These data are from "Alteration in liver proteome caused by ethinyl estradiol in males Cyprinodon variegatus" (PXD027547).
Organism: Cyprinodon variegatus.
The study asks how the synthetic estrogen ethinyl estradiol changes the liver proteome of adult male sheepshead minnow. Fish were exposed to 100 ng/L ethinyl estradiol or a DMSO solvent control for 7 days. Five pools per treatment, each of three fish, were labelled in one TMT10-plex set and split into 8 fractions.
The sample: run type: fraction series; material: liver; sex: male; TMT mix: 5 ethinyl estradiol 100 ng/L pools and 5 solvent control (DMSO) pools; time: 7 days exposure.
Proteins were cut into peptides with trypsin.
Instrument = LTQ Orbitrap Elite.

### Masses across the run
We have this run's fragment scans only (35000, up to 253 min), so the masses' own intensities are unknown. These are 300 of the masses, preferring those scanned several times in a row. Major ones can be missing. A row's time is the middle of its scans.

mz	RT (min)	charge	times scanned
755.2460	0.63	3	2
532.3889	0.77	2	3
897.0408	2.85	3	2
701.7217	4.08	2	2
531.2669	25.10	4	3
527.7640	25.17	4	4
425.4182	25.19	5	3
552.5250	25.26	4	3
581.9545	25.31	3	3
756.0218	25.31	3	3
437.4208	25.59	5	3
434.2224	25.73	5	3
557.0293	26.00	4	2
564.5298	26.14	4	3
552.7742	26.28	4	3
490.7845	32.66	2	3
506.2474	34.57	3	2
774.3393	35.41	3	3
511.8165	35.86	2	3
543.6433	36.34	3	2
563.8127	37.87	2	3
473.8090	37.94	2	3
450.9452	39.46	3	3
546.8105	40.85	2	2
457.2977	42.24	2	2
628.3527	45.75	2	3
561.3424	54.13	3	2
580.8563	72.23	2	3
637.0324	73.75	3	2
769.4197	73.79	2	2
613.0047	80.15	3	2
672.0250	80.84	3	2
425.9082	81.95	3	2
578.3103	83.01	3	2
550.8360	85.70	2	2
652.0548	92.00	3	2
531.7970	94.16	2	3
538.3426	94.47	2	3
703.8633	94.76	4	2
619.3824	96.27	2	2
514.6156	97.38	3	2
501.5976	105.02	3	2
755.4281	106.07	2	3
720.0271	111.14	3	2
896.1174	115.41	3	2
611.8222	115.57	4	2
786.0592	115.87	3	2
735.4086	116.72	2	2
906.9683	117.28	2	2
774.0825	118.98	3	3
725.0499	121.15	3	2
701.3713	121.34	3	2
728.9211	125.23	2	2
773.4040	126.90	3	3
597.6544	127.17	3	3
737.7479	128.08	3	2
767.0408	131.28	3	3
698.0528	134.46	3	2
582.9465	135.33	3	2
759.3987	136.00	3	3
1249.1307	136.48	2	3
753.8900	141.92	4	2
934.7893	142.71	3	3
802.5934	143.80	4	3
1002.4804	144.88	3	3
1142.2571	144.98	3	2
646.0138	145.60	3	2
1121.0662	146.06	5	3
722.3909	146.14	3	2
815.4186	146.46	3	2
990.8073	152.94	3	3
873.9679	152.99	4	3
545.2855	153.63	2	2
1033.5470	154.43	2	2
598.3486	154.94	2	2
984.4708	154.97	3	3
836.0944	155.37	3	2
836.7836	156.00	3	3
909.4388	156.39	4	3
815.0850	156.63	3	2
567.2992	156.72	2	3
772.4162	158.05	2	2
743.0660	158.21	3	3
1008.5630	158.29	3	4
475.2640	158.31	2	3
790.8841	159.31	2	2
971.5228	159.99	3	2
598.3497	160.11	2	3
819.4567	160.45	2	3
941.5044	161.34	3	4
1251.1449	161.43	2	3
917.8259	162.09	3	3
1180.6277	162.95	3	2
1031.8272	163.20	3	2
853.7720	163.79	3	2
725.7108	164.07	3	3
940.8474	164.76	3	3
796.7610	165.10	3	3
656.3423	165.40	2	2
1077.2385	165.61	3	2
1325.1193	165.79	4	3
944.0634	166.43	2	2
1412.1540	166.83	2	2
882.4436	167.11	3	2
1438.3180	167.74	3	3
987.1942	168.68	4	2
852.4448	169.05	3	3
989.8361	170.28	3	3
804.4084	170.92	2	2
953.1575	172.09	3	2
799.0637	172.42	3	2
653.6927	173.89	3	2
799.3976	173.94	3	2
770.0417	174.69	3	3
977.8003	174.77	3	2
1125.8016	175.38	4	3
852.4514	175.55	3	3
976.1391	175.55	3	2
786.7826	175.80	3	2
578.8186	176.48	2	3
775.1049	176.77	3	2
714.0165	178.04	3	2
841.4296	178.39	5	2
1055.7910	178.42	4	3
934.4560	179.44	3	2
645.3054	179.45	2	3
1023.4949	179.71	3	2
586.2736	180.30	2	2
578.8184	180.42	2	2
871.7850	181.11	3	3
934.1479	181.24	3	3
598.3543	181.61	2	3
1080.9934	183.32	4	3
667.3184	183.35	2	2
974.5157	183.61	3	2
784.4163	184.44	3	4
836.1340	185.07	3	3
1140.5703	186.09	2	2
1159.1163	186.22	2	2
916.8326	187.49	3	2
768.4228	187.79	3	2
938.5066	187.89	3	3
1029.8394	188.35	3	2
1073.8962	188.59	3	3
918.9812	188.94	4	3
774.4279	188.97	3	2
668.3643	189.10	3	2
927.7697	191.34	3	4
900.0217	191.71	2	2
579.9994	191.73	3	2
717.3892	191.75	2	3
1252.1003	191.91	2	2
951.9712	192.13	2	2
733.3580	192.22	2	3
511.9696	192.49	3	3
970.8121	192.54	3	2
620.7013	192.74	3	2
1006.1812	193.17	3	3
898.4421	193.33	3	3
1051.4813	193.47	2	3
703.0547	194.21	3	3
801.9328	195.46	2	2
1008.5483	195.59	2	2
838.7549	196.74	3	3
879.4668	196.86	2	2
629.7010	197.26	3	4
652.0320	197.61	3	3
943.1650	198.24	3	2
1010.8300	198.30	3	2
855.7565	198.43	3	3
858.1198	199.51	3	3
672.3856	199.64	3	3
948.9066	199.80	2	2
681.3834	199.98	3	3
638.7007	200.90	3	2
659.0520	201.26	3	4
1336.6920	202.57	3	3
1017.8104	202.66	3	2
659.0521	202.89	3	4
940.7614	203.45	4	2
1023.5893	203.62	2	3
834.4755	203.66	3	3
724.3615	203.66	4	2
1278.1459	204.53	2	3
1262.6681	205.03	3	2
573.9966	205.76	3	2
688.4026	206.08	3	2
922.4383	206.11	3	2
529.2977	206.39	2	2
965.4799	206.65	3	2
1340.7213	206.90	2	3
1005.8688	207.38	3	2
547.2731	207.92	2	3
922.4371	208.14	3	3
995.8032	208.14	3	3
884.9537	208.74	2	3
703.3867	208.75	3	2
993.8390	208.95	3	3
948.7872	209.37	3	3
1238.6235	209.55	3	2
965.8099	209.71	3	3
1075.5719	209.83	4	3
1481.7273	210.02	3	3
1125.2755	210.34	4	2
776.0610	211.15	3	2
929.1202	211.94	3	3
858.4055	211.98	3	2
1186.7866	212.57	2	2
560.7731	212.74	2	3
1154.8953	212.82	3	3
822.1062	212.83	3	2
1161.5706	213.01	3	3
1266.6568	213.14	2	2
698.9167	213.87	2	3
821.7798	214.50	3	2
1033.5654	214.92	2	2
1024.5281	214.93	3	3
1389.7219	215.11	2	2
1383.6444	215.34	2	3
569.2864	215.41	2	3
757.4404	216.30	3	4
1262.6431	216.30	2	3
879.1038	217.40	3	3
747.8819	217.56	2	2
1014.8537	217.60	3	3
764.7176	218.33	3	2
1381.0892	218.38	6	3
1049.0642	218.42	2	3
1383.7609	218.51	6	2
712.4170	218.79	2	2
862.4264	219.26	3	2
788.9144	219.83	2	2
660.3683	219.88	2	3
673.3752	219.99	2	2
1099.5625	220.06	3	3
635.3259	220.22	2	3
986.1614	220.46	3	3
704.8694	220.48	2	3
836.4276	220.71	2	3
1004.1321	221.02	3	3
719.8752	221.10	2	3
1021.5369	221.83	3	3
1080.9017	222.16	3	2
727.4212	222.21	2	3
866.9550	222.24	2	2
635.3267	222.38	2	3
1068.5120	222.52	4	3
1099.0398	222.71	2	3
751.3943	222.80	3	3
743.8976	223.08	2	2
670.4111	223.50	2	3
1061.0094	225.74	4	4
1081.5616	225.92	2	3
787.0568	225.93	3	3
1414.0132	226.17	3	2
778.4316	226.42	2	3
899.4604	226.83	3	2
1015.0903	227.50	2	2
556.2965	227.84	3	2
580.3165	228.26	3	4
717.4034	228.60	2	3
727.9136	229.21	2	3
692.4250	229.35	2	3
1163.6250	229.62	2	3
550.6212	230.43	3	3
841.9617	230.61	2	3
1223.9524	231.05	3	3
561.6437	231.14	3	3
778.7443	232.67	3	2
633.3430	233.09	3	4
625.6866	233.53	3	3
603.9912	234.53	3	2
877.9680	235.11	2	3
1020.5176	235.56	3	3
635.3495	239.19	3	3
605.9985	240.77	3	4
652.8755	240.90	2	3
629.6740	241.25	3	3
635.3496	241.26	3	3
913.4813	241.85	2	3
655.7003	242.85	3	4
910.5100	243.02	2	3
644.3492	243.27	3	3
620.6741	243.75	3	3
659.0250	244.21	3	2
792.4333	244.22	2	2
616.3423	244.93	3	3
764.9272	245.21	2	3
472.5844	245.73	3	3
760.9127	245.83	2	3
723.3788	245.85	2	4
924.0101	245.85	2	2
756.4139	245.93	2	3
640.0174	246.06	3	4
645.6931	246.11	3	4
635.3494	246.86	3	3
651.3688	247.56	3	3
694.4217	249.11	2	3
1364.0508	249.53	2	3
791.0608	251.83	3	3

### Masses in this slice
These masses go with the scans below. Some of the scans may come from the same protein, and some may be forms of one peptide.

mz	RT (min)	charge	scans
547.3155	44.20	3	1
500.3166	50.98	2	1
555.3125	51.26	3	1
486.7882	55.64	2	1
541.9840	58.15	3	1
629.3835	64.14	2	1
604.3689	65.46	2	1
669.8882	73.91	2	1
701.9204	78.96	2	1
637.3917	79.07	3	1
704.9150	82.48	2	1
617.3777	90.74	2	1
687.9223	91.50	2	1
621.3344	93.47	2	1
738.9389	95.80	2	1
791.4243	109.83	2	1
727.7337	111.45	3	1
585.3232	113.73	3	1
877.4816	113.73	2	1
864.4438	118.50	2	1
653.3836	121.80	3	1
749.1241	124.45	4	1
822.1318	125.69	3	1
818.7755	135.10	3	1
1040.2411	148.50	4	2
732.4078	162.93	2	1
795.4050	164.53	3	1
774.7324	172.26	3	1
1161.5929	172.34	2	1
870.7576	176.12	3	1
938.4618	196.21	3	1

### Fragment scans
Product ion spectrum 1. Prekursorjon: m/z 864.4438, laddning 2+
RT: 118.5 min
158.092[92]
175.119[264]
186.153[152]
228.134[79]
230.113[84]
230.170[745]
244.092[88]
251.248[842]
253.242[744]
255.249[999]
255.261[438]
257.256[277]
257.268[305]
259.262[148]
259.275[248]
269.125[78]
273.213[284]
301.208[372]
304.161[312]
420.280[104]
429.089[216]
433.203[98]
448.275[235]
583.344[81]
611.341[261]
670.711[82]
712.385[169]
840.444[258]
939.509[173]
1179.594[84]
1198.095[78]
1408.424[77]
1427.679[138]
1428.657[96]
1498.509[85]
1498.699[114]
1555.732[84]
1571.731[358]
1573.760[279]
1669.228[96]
Putative peptide: [TMT6plex]-AFYTQVLNEEER (99%)
Assignments:
158.09,y1-NH3
175.12,y1
230.17,tag ion
273.21,a1
301.21,b1
304.16,y2
420.28,a2
433.20,y3
448.28,b2
583.34,a3
611.34,b3
712.39,b4
840.44,b5
939.51,b6
1427.68,y11

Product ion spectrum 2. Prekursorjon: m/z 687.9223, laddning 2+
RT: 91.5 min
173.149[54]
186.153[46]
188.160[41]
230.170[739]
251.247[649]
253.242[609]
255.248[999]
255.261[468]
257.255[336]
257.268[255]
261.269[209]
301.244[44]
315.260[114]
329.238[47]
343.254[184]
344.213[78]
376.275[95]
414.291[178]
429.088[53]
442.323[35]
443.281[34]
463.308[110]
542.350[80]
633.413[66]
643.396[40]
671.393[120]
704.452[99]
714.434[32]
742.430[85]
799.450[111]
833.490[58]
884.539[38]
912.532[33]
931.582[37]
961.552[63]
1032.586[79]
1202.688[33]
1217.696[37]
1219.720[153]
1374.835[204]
Putative peptide: [TMT6plex]-LAQEAGLSK[TMT6plex] (99%)
Assignments:
230.17,tag ion
315.26,a1
343.25,b1
344.21,y5-NH3++
376.28,y1
414.29,b2
463.31,y2
542.35,b3
633.41,y4
643.40,a4
671.39,b4
704.45,y5
714.43,a5
742.43,b5
799.45,b6
833.49,y6
884.54,a7
912.53,b7
961.55,y7
1032.59,y8
1374.84,precursor

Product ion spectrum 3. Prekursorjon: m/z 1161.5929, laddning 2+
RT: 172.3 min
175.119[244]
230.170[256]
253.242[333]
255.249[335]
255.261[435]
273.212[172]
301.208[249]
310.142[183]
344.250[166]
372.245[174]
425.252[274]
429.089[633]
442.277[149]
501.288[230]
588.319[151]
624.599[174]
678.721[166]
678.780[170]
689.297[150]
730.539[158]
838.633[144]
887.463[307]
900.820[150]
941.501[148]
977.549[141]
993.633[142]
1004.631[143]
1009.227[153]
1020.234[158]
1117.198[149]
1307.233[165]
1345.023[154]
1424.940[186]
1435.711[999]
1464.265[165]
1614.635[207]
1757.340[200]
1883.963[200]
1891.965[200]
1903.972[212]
Putative peptide: [TMT6plex]-AAESLADPTEYENLFPGLR (90%)
Assignments:
175.12,y1
230.17,tag ion
273.21,a1
301.21,b1
344.25,a2
372.25,b2
425.25,y4-NH3
442.28,y4
501.29,b3
588.32,b4
887.46,b7
1435.71,y12

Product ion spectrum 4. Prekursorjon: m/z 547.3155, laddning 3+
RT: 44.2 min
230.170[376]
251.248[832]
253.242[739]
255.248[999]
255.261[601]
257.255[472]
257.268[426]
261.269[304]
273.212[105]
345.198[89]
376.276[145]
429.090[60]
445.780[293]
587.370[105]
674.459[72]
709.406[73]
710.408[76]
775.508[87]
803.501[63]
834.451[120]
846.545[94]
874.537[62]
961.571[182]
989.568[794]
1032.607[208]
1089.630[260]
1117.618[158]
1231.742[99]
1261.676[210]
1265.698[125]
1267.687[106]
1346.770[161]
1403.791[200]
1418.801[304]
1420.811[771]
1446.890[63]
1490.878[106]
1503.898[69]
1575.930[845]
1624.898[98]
Putative peptide: [TMT6plex]-DK[TMT6plex]TADQM[Oxidation]K[TMT6plex] (90%)
Assignments:
230.17,tag ion
345.20,b1
376.28,y1
587.37,y3-CH4SO
674.46,a2
775.51,a3
803.50,b3
846.55,a4
874.54,b4
961.57,a5
989.57,b5
1089.63,a6
1117.62,b6
1231.74,y7-CH4SO

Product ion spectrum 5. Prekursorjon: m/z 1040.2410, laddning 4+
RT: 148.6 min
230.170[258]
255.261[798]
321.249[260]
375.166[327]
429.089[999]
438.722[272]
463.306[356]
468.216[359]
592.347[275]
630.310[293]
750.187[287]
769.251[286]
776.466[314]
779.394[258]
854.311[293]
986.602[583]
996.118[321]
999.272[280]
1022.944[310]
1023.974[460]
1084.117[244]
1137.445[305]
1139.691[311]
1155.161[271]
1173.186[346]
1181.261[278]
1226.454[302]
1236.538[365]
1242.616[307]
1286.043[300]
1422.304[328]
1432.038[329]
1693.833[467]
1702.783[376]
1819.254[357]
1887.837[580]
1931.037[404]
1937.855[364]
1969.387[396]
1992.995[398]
Putative peptide: [TMT6plex]-DGPMC[Carbamidomethyl]MTDNQGGAPNYYPNSFSAPQNQPLALESK[TMT6plex] (60%)
Assignments:
230.17,tag ion
463.31,y2
592.35,y3
630.31,b4
776.47,y5
986.60,y7
1137.45,b8

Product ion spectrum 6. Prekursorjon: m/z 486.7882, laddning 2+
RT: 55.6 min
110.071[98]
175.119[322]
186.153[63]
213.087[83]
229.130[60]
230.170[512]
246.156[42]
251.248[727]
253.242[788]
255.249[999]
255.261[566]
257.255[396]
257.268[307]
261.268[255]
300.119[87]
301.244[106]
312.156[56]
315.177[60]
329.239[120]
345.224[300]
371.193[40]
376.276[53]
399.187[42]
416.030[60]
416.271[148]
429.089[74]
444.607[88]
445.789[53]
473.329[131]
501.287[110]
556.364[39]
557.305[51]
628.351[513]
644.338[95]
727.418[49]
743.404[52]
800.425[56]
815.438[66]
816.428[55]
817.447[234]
Putative peptide: [TMT6plex]-VSPDVAR (95%)
Assignments:
175.12,y1
229.13,y2-NH3
230.17,tag ion
246.16,y2
300.12,internal SPD
301.24,a1
312.16,internal PDV
329.24,b1
345.22,y3
399.19,internal SPDV
416.27,b2
557.31,y5
628.35,b4
644.34,y6
727.42,b5

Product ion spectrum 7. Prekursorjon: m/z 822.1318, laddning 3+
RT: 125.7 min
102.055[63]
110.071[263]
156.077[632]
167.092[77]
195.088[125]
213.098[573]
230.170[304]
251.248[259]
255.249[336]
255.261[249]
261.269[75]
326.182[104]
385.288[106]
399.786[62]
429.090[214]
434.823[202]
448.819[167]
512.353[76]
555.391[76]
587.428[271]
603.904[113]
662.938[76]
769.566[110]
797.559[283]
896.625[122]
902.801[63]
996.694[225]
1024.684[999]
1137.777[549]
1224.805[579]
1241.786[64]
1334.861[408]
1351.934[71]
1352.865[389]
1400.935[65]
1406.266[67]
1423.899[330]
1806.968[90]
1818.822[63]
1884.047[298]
Putative peptide: [TMT6plex]-K[TMT6plex]PIVQLSQAEESDAALLGH (99%)
Assignments:
102.06,Imm-E
110.07,Imm-H
156.08,y1
195.09,y2-H2O
213.10,y2
230.17,tag ion
326.18,y3
448.82,b4++
587.43,b1
603.90,b7-H2O++
769.57,a3
797.56,b3
896.63,b4
996.69,a5
1024.68,b5
1137.78,b6
1224.81,b7
1334.86,b8-H2O
1352.87,b8
1423.90,b9
1884.05,b13

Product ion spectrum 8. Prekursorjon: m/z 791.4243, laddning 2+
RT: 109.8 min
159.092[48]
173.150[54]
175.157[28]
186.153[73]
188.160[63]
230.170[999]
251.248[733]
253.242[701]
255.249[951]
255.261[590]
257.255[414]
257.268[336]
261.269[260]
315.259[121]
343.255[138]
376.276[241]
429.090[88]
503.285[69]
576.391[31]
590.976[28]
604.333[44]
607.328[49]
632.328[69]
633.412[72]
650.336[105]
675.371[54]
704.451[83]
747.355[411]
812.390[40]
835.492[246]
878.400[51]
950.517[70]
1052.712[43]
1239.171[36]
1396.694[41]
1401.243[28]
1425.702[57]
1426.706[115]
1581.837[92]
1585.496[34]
Putative peptide: [TMT6plex]-LC[Carbamidomethyl]EN[Deamidated]MAGSLK[TMT6plex] (99%)
Assignments:
230.17,tag ion
315.26,a1
343.26,b1
376.28,y1
503.29,b2
576.39,y3
604.33,a3
632.33,b3
633.41,y4
704.45,y5
747.36,b4
835.49,y6
878.40,b5
950.52,y7
1581.84,precursor

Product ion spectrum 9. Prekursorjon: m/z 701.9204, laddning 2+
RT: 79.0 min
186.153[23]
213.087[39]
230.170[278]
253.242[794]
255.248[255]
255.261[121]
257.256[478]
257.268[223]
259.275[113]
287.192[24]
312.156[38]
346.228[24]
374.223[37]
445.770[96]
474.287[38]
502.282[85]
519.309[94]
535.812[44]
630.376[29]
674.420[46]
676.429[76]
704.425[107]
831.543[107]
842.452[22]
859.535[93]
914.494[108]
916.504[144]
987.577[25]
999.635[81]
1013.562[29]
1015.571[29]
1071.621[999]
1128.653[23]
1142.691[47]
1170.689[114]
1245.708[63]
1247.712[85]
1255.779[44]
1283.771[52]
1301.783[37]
Putative peptide: [TMT6plex]-GSQK[TMT6plex]PDVLT (99%)
Assignments:
230.17,tag ion
287.19,b1
312.16,internal PDV
346.23,a2
374.22,b2
474.29,a3
502.28,b3
831.54,a4
859.54,b4
1071.62,b6
1142.69,a7
1170.69,b7
1255.78,a8
1283.77,b8

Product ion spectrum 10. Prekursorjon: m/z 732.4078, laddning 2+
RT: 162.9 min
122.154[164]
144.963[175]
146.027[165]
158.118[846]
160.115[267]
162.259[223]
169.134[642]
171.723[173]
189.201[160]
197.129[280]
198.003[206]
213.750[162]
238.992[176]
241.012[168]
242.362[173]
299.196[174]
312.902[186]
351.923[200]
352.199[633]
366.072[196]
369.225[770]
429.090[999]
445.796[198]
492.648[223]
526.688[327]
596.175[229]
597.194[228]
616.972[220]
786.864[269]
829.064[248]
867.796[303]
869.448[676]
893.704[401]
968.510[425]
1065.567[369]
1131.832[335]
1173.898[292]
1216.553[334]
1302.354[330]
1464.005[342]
Putative peptide: unidentified

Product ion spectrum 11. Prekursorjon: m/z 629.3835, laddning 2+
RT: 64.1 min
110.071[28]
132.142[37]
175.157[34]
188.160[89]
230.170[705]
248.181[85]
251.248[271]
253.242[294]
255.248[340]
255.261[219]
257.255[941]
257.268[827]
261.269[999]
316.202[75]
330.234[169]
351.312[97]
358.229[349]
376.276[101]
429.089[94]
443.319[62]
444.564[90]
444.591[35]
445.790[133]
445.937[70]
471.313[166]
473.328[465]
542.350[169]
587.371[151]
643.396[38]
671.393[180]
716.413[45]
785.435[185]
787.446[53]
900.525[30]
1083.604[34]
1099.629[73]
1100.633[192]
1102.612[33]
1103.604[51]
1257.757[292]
Putative peptide: [TMT6plex]-QLAENPK[TMT6plex] (95%)
Assignments:
230.17,tag ion
330.23,a1
358.23,b1
376.28,y1
443.32,a2
471.31,b2
473.33,y2
542.35,b3
587.37,y3
643.40,a4
671.39,b4
716.41,y4
785.44,b5
787.45,y5
1257.76,precursor

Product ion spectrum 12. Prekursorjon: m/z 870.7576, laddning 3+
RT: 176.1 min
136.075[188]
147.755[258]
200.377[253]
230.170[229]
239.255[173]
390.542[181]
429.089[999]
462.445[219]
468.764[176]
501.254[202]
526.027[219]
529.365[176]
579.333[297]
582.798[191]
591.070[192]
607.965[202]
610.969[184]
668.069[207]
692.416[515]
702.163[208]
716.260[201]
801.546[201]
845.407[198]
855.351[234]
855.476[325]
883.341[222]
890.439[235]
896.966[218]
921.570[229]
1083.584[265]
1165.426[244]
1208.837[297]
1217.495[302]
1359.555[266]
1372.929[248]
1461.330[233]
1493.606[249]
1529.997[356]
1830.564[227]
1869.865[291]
Putative peptide: [TMT6plex]-YSVLYIDNPVGTGFSFTDDDR (90%)
Assignments:
136.08,Imm-Y
230.17,tag ion
579.33,b3
692.42,b4
855.35,y7
855.48,b5
1083.58,b7
1217.50,y11

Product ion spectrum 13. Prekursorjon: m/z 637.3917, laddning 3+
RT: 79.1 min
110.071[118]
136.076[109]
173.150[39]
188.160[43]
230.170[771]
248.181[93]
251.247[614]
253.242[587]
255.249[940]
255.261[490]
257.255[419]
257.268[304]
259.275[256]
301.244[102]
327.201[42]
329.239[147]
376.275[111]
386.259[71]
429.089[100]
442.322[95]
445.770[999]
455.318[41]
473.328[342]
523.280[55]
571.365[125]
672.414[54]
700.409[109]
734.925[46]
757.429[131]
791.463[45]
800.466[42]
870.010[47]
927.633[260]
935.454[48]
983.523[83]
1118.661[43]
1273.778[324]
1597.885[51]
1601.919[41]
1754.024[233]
Putative peptide: [TMT6plex]-VIEEGPEPK[TMT6plex]PK[TMT6plex] (99%)
Assignments:
230.17,tag ion
301.24,a1
329.24,b1
376.28,y1
442.32,b2
455.32,y2-H2O
473.33,y2
571.37,b3
672.41,a4
700.41,b4
734.93,y9++
757.43,b5
791.46,y10++
927.63,y4
983.52,b7

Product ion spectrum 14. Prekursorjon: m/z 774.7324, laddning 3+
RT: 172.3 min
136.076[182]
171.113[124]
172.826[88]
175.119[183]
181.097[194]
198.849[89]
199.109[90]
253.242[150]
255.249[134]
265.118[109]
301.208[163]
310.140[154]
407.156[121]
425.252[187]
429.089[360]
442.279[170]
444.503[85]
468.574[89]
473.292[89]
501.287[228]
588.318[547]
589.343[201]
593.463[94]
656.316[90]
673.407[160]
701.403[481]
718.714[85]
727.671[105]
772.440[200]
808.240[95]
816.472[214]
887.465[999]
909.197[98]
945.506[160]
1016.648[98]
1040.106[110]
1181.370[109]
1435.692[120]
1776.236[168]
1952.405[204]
Same neutral mass as scan 3, in a different charge state and at about the same time. The peaks in common include scan 3's b1, b3, b4, b7, y1 and y4.
Putative peptide: [TMT6plex]-AAESLADPTEYENLFPGLR (99%)
Assignments:
136.08,Imm-Y
171.11,internal GL
175.12,y1
181.10,internal PT-H2O
199.11,internal PT
301.21,b1
407.16,internal YEN
425.25,y4-NH3
442.28,y4
473.29,a3
501.29,b3
588.32,b4
589.34,y5
673.41,a5
701.40,b5
772.44,b6
816.47,y7
887.47,b7
945.51,y8

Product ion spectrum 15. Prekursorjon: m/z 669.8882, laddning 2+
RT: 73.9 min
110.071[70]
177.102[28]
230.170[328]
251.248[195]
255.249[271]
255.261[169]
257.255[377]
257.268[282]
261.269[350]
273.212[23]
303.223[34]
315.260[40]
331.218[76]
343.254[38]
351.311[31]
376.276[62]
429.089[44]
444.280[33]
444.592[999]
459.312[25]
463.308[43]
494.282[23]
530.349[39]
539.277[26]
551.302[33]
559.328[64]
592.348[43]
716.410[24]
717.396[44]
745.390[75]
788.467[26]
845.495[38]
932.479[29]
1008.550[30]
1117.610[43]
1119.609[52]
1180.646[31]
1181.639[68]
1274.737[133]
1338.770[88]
Putative peptide: [TMT6plex]-TYGPVESK[TMT6plex] (90%)
Assignments:
230.17,tag ion
303.22,a1
331.22,b1
376.28,y1
463.31,y2
494.28,b2
551.30,b3
592.35,y3
788.47,y5
845.50,y6
1008.55,y7
1338.77,precursor

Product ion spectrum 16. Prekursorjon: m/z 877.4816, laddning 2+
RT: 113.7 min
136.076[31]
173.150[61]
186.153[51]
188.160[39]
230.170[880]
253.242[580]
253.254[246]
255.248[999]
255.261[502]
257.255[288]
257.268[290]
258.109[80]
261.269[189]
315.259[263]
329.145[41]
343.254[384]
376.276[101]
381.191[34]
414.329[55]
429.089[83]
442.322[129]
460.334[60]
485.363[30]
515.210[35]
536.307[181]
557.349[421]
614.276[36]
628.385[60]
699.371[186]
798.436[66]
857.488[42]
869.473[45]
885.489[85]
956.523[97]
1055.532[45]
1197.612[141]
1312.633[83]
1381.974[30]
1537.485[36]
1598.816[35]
Putative peptide: [TMT6plex]-LVN[Deamidated]AAGEAVYC[Carbamidomethyl]K[TMT6plex] (99%)
Assignments:
136.08,Imm-Y
230.17,tag ion
258.11,internal N[Deamidated]AA
315.26,a1
329.15,internal AAGE
343.25,b1
376.28,y1
414.33,a2
442.32,b2
536.31,y2
557.35,b3
628.39,b4
699.37,y3
798.44,y4
857.49,a7
869.47,y5
885.49,b7
956.52,b8
1055.53,y7
1197.61,y9
1312.63,y10

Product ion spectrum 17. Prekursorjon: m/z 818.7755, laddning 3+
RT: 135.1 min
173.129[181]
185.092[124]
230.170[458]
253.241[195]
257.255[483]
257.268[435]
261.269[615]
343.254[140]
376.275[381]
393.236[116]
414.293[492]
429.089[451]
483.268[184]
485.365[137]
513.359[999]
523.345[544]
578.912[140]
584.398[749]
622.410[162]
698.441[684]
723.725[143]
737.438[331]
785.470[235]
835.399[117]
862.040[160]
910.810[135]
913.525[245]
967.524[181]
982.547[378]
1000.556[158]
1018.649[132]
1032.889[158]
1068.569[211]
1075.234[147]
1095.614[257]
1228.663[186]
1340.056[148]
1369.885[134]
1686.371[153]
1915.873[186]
Putative peptide: [TMT6plex]-LAVANSQSIDSATTEDVFK[TMT6plex] (99%)
Assignments:
230.17,tag ion
343.25,b1
376.28,y1
414.29,b2
485.37,a3
513.36,b3
523.35,y2
584.40,b4
622.41,y3
698.44,b5
737.44,y4
785.47,b6
913.53,b7
967.52,y6
982.55,b8-H2O
1000.56,b8
1068.57,y7
1228.66,b10

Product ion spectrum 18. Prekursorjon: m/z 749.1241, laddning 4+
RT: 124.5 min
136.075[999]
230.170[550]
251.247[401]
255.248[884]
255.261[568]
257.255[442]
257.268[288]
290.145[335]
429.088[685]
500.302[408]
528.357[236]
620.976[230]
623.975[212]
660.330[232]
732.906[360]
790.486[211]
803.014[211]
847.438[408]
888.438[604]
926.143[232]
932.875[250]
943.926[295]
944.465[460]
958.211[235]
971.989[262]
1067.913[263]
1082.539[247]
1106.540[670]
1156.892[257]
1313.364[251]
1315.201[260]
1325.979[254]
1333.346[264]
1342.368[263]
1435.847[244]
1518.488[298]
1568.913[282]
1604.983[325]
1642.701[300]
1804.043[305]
Putative peptide: [TMT6plex]-GVNC[Carbamidomethyl]IDYYSGGDK[TMT6plex]PYLISGADDR (90%)
Assignments:
136.08,Imm-Y
230.17,tag ion
290.15,y2
500.30,b3
660.33,b4
888.44,b6
944.47,b13++
971.99,y16++
1106.54,y10

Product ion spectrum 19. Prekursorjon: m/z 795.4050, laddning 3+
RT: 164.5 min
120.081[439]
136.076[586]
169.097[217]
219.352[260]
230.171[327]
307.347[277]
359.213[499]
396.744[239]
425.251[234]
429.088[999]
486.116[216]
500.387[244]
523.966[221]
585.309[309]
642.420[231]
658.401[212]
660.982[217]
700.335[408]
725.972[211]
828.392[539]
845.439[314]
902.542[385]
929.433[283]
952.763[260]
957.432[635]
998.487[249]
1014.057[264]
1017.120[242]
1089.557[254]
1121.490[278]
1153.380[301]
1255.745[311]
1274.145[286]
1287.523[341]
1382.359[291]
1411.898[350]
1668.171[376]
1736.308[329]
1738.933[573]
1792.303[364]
Putative peptide: [TMT6plex]-EPEDQEYFSQFVTLPAVR (90%)
Assignments:
120.08,Imm-F
136.08,Imm-Y
230.17,tag ion
359.21,b1
425.25,y4-NH3
585.31,b3
700.34,b4
828.39,b5
902.54,y8
957.43,b6

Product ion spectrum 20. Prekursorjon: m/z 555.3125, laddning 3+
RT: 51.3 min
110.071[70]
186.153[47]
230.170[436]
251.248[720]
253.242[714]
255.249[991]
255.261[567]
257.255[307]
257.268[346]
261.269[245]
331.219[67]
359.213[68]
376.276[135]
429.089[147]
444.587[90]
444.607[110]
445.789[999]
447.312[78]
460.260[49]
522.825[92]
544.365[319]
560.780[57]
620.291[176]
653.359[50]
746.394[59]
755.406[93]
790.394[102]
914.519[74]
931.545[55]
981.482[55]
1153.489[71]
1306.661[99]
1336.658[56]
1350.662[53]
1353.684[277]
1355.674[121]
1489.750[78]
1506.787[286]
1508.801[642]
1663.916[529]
Putative peptide: [TMT6plex]-ETC[Carbamidomethyl]IGSSRPAK[TMT6plex] (90%)
Assignments:
230.17,tag ion
331.22,a1
359.21,b1
376.28,y1
447.31,y2
460.26,b2
522.83,y8++
544.37,y3
560.78,b8++
620.29,b3
653.36,y10++
790.39,b5
914.52,y7-NH3
931.55,y7
1663.92,precursor

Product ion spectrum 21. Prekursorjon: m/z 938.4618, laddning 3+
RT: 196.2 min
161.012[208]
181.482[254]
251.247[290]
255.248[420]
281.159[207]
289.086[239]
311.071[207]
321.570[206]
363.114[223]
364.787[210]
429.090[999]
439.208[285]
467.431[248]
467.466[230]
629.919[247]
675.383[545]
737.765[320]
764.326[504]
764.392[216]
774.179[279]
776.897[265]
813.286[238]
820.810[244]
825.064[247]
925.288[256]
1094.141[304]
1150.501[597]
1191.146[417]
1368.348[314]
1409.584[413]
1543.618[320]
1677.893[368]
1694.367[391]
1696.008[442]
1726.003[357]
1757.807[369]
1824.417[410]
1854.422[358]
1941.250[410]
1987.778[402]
Putative peptide: [TMT6plex]-MC[Carbamidomethyl]DQISDAVLDAFLSQDPDSK[TMT6plex] (60%)
Assignments:
281.16,y3-NH3++
675.38,y4
764.33,b4
1150.50,b8

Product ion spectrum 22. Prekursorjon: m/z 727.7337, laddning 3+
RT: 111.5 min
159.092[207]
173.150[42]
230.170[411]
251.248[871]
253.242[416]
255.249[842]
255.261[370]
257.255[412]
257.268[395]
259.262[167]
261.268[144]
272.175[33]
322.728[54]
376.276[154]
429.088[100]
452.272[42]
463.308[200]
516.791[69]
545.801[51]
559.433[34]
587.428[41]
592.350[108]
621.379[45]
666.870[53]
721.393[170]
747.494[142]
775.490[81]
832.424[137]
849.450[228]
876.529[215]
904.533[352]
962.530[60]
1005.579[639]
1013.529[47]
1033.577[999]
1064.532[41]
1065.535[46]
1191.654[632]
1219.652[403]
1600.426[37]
Putative peptide: [TMT6plex]-K[TMT6plex]GMEEWIQEESK[TMT6plex] (99%)
Assignments:
159.09,Imm-W
230.17,tag ion
322.73,b2++
376.28,y1
463.31,y2
559.43,a1
587.43,b1
592.35,y3
666.87,b7++
721.39,y4
747.49,a3
775.49,b3
832.42,y5-NH3
849.45,y5
904.53,b4
962.53,y6
1005.58,a5
1033.58,b5
1191.65,a6
1219.65,b6

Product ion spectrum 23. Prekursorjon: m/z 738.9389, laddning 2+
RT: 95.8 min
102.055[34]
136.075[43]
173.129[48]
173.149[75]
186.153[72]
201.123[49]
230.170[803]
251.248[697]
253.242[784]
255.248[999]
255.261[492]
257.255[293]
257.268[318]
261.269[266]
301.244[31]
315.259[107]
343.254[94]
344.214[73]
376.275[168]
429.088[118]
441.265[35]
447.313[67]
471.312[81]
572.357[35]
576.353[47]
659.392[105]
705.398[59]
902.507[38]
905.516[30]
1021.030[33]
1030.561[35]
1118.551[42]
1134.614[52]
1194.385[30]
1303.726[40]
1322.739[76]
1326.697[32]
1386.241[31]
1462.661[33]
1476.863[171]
Putative peptide: [TMT6plex]-LQTSLEEAK[TMT6plex] (90%)
Assignments:
102.06,Imm-E
230.17,tag ion
315.26,a1
343.25,b1
376.28,y1
447.31,y2
471.31,b2
572.36,b3
576.35,y3
659.39,b4
705.40,y4
905.52,y6
1030.56,b7
1134.61,y8
1476.86,precursor

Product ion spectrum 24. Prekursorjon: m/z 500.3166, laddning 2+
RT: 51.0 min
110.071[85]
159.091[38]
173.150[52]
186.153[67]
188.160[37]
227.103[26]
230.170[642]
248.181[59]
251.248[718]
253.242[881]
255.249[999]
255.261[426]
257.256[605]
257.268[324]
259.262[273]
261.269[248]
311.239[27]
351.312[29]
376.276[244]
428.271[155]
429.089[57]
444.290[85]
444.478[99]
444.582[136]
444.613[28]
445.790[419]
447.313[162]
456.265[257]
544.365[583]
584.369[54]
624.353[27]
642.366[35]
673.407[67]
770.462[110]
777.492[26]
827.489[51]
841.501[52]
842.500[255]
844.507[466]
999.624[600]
Putative peptide: unidentified

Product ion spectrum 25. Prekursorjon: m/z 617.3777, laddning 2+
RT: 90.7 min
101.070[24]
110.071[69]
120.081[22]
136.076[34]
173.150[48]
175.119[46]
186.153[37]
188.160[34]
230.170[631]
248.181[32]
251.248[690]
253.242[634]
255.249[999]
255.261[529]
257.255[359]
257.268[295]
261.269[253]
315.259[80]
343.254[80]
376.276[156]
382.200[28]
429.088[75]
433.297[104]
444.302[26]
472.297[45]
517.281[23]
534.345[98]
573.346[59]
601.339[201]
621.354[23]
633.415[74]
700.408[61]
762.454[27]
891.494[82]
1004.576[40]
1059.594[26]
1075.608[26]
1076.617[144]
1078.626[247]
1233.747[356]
Putative peptide: [TMT6plex]-LEEVTGK[TMT6plex] (90%)
Assignments:
230.17,tag ion
315.26,a1
343.25,b1
376.28,y1
433.30,y2
444.30,a2
472.30,b2
534.35,y3
573.35,a3
601.34,b3
633.42,y4
700.41,b4
762.45,y5
891.49,y6
1233.75,precursor

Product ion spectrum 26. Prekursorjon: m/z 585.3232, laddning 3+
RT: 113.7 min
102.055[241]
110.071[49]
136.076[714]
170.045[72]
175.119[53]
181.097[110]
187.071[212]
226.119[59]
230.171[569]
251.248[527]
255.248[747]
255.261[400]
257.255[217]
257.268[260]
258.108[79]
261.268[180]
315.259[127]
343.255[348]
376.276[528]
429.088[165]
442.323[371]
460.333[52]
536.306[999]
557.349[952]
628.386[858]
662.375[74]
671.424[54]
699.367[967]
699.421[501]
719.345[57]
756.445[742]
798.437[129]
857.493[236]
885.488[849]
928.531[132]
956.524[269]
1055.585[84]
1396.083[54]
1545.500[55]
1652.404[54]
Same neutral mass as scan 16, at another charge and at about the same time. The peaks in common include that scan's b3, b4, b7, b8, y1, y2, y3 and y4.
Putative peptide: [TMT6plex]-LVN[Deamidated]AAGEAVYC[Carbamidomethyl]K[TMT6plex] (99%)
Assignments:
102.06,Imm-E
136.08,Imm-Y
187.07,internal N[Deamidated]A
230.17,tag ion
258.11,internal N[Deamidated]AA
315.26,a1
343.26,b1
376.28,y1
442.32,b2
536.31,y2
557.35,b3
628.39,b4
671.42,a5
699.37,y3
699.42,b5
756.45,b6
798.44,y4
857.49,a7
885.49,b7
928.53,a8
956.52,b8
1055.59,b9

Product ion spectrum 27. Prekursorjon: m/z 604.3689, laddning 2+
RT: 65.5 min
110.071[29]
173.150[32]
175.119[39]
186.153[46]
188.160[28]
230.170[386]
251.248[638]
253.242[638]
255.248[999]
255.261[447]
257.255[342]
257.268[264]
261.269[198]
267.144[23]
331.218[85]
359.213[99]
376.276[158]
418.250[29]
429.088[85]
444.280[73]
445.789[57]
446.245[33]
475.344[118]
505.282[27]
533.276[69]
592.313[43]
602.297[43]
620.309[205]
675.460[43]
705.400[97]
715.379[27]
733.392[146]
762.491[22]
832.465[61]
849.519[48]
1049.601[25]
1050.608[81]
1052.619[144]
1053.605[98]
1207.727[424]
Putative peptide: [TMT6plex]-ESSSIVK[TMT6plex] (99%)
Assignments:
230.17,tag ion
331.22,a1
359.21,b1
376.28,y1
418.25,a2
446.25,b2
475.34,y2
505.28,a3
533.28,b3
592.31,a4
602.30,b4-H2O
620.31,b4
675.46,y4
705.40,a5
715.38,b5-H2O
733.39,b5
762.49,y5
832.47,b6
849.52,y6
1207.73,precursor

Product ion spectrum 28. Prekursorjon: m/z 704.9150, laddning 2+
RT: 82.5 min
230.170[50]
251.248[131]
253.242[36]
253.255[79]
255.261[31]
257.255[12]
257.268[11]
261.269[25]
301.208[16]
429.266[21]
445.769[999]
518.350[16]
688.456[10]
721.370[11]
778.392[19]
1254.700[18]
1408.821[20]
Putative peptide: [TMT6plex]-AQYEGIAAK[TMT6plex] (90%)
Assignments:
230.17,tag ion
301.21,b1
429.27,b2
518.35,y3
688.46,y5
721.37,b4
778.39,b5
1408.82,precursor

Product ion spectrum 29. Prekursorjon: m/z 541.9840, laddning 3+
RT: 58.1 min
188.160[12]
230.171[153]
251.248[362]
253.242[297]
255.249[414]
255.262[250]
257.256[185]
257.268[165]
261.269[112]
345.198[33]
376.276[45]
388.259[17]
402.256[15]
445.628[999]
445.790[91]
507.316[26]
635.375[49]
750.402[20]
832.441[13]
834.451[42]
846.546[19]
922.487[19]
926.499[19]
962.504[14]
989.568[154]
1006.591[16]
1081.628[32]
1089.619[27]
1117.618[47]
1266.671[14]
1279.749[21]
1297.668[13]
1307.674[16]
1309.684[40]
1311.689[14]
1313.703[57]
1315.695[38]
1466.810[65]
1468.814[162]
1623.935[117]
Relative to scan 4, the neutral mass is about 15.99 Da lighter. Shared peaks include scan 4's b1, b5, b6 and y1.
Putative peptide: [TMT6plex]-DK[TMT6plex]TADQMK[TMT6plex] (90%)
Assignments:
230.17,tag ion
345.20,b1
376.28,y1
402.26,b3++
507.32,y2
635.38,y3
750.40,y4
922.49,y6
989.57,b5
1117.62,b6
1279.75,y7
1623.94,precursor

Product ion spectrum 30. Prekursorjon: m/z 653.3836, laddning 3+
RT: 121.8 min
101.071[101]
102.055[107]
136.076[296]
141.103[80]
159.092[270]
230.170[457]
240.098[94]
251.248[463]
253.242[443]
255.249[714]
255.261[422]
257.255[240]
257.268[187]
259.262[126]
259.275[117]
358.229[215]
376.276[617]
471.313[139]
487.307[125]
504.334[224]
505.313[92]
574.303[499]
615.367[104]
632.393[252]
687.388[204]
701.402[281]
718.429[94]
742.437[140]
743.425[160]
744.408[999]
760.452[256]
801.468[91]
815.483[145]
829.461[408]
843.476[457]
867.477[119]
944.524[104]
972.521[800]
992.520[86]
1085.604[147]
Putative peptide: [TMT6plex]-QTDLGVELIQQQK[TMT6plex] (99%)
Assignments:
101.07,Imm-Q
102.06,Imm-E
230.17,tag ion
358.23,b1
376.28,y1
487.31,y2-NH3
504.33,y2
574.30,b3
615.37,y3-NH3
632.39,y3
687.39,b4
742.44,y4-H2O
743.43,y4-NH3
744.41,b5
760.45,y4
815.48,a6
843.48,b6
944.52,a7
972.52,b7
1085.60,b8

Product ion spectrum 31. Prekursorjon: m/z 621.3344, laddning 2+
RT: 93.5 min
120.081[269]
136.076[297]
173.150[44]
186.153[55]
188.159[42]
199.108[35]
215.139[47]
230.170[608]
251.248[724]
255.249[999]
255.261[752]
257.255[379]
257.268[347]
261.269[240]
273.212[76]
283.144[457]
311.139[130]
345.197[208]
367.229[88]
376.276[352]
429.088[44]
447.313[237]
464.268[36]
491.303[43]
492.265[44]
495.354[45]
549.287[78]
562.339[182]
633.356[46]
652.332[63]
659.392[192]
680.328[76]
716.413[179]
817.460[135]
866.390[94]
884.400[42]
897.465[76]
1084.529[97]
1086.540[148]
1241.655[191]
Putative peptide: [TMT6plex]-DFGMADK[TMT6plex] (99%)
Assignments:
120.08,Imm-F
230.17,tag ion
345.20,b1
376.28,y1
464.27,a2
491.30,y2
492.27,b2
549.29,b3
562.34,y3
652.33,a4
680.33,b4
866.39,b6
897.47,y6
1241.66,precursor

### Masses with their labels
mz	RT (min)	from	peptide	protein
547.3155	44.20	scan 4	[TMT6plex]-DK[TMT6plex]TADQM[Oxidation]K[TMT6plex]	Catalase (A0A3Q2EEA2)
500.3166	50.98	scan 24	not assigned	-
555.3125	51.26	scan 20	[TMT6plex]-ETC[Carbamidomethyl]IGSSRPAK[TMT6plex]	Coatomer subunit beta' (A0A3Q2EGM5)
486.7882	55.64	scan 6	[TMT6plex]-VSPDVAR	Catalase (A0A3Q2EEA2)
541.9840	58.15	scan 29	[TMT6plex]-DK[TMT6plex]TADQMK[TMT6plex]	Catalase (A0A3Q2EEA2)
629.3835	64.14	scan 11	[TMT6plex]-QLAENPK[TMT6plex]	Vitellogenin 3, phosvitinless (A0A3Q2CDP0)
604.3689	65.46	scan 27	[TMT6plex]-ESSSIVK[TMT6plex]	Coatomer subunit beta' (A0A3Q2EGM5)
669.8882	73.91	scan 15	[TMT6plex]-TYGPVESK[TMT6plex]	Vitellogenin 3, phosvitinless (A0A3Q2CDP0)
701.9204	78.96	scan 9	[TMT6plex]-GSQK[TMT6plex]PDVLT	Catalase (A0A3Q2EEA2)
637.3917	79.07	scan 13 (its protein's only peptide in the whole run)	[TMT6plex]-VIEEGPEPK[TMT6plex]PK[TMT6plex]	RNA helicase aquarius (A0A3Q2CBM4) (rests on one peptide)
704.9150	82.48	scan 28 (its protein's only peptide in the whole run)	[TMT6plex]-AQYEGIAAK[TMT6plex]	Desmin b (A0A3Q2CGB4) (rests on one peptide)
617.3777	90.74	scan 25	[TMT6plex]-LEEVTGK[TMT6plex]	Pre-mRNA-processing factor 6 (A0A3Q2E2N6)
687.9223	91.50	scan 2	[TMT6plex]-LAQEAGLSK[TMT6plex]	Histidine triad nucleotide binding protein 1 (A0A3Q2GJD5)
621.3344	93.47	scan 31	[TMT6plex]-DFGMADK[TMT6plex]	Coatomer subunit beta' (A0A3Q2EGM5)
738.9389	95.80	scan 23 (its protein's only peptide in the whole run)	[TMT6plex]-LQTSLEEAK[TMT6plex]	Cingulin-like 1 (A0A3Q2CHJ4) (rests on one peptide)
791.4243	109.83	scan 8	[TMT6plex]-LC[Carbamidomethyl]EN[Deamidated]MAGSLK[TMT6plex]	Catalase (A0A3Q2EEA2)
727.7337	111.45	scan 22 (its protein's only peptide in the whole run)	[TMT6plex]-K[TMT6plex]GMEEWIQEESK[TMT6plex]	Cytochrome P450 2G1-like (A0A3Q2FQG3) (rests on one peptide)
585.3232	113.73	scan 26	[TMT6plex]-LVN[Deamidated]AAGEAVYC[Carbamidomethyl]K[TMT6plex]	Catalase (A0A3Q2EEA2)
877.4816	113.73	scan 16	[TMT6plex]-LVN[Deamidated]AAGEAVYC[Carbamidomethyl]K[TMT6plex]	Catalase (A0A3Q2EEA2)
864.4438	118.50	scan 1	[TMT6plex]-AFYTQVLNEEER	Catalase (A0A3Q2EEA2)
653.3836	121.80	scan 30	[TMT6plex]-QTDLGVELIQQQK[TMT6plex]	Probable serine carboxypeptidase CPVL (A0A3Q2E5B4)
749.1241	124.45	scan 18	[TMT6plex]-GVNC[Carbamidomethyl]IDYYSGGDK[TMT6plex]PYLISGADDR	Coatomer subunit beta' (A0A3Q2EGM5)
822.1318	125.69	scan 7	[TMT6plex]-K[TMT6plex]PIVQLSQAEESDAALLGH	Histidine triad nucleotide binding protein 1 (A0A3Q2GJD5)
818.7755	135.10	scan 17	[TMT6plex]-LAVANSQSIDSATTEDVFK[TMT6plex]	Vitellogenin 3, phosvitinless (A0A3Q2CDP0)
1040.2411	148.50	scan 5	[TMT6plex]-DGPMC[Carbamidomethyl]MTDNQGGAPNYYPNSFSAPQNQPLALESK[TMT6plex] (uncertain)	Catalase (A0A3Q2EEA2), if the peptide is right
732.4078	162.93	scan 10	not assigned	-
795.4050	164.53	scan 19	[TMT6plex]-EPEDQEYFSQFVTLPAVR	Probable serine carboxypeptidase CPVL (A0A3Q2E5B4)
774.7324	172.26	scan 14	[TMT6plex]-AAESLADPTEYENLFPGLR	Coatomer subunit beta' (A0A3Q2EGM5)
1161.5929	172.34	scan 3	[TMT6plex]-AAESLADPTEYENLFPGLR	Coatomer subunit beta' (A0A3Q2EGM5)
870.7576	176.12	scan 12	[TMT6plex]-YSVLYIDNPVGTGFSFTDDDR	Probable serine carboxypeptidase CPVL (A0A3Q2E5B4)
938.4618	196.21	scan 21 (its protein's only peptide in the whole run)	[TMT6plex]-MC[Carbamidomethyl]DQISDAVLDAFLSQDPDSK[TMT6plex] (uncertain)	S-adenosylmethionine synthase (A0A3Q2DDT7), if the peptide is right (rests on one peptide)

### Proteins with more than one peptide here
- Scans 1, 4, 6, 8, 9, 16, 26 and 29: 6 peptides of Catalase (A0A3Q2EEA2). These scans cover residues 6-13, 20-28, 222-233, 425-431, 445-456 and 459-468 of its 527 residues. Scan 5 may belong here too.
- Scans 2 and 7: 2 peptides of Histidine triad nucleotide binding protein 1 (A0A3Q2GJD5). These scans cover residues 58-76 and 84-92 of its 126 residues.
- Scans 3, 14, 18, 20, 27 and 31: 5 peptides of Coatomer subunit beta' (A0A3Q2EGM5). These scans cover residues 187-209, 407-413, 602-608, 784-802 and 813-823 of its 934 residues.
- Scans 11, 15 and 17: 3 peptides of Vitellogenin 3, phosvitinless (A0A3Q2CDP0). These scans cover residues 269-276, 311-329 and 348-354 of its 1236 residues.
- Scans 12, 19 and 30: 3 peptides of Probable serine carboxypeptidase CPVL (A0A3Q2E5B4). These scans cover residues 153-173, 277-289 and 329-346 of its 479 residues.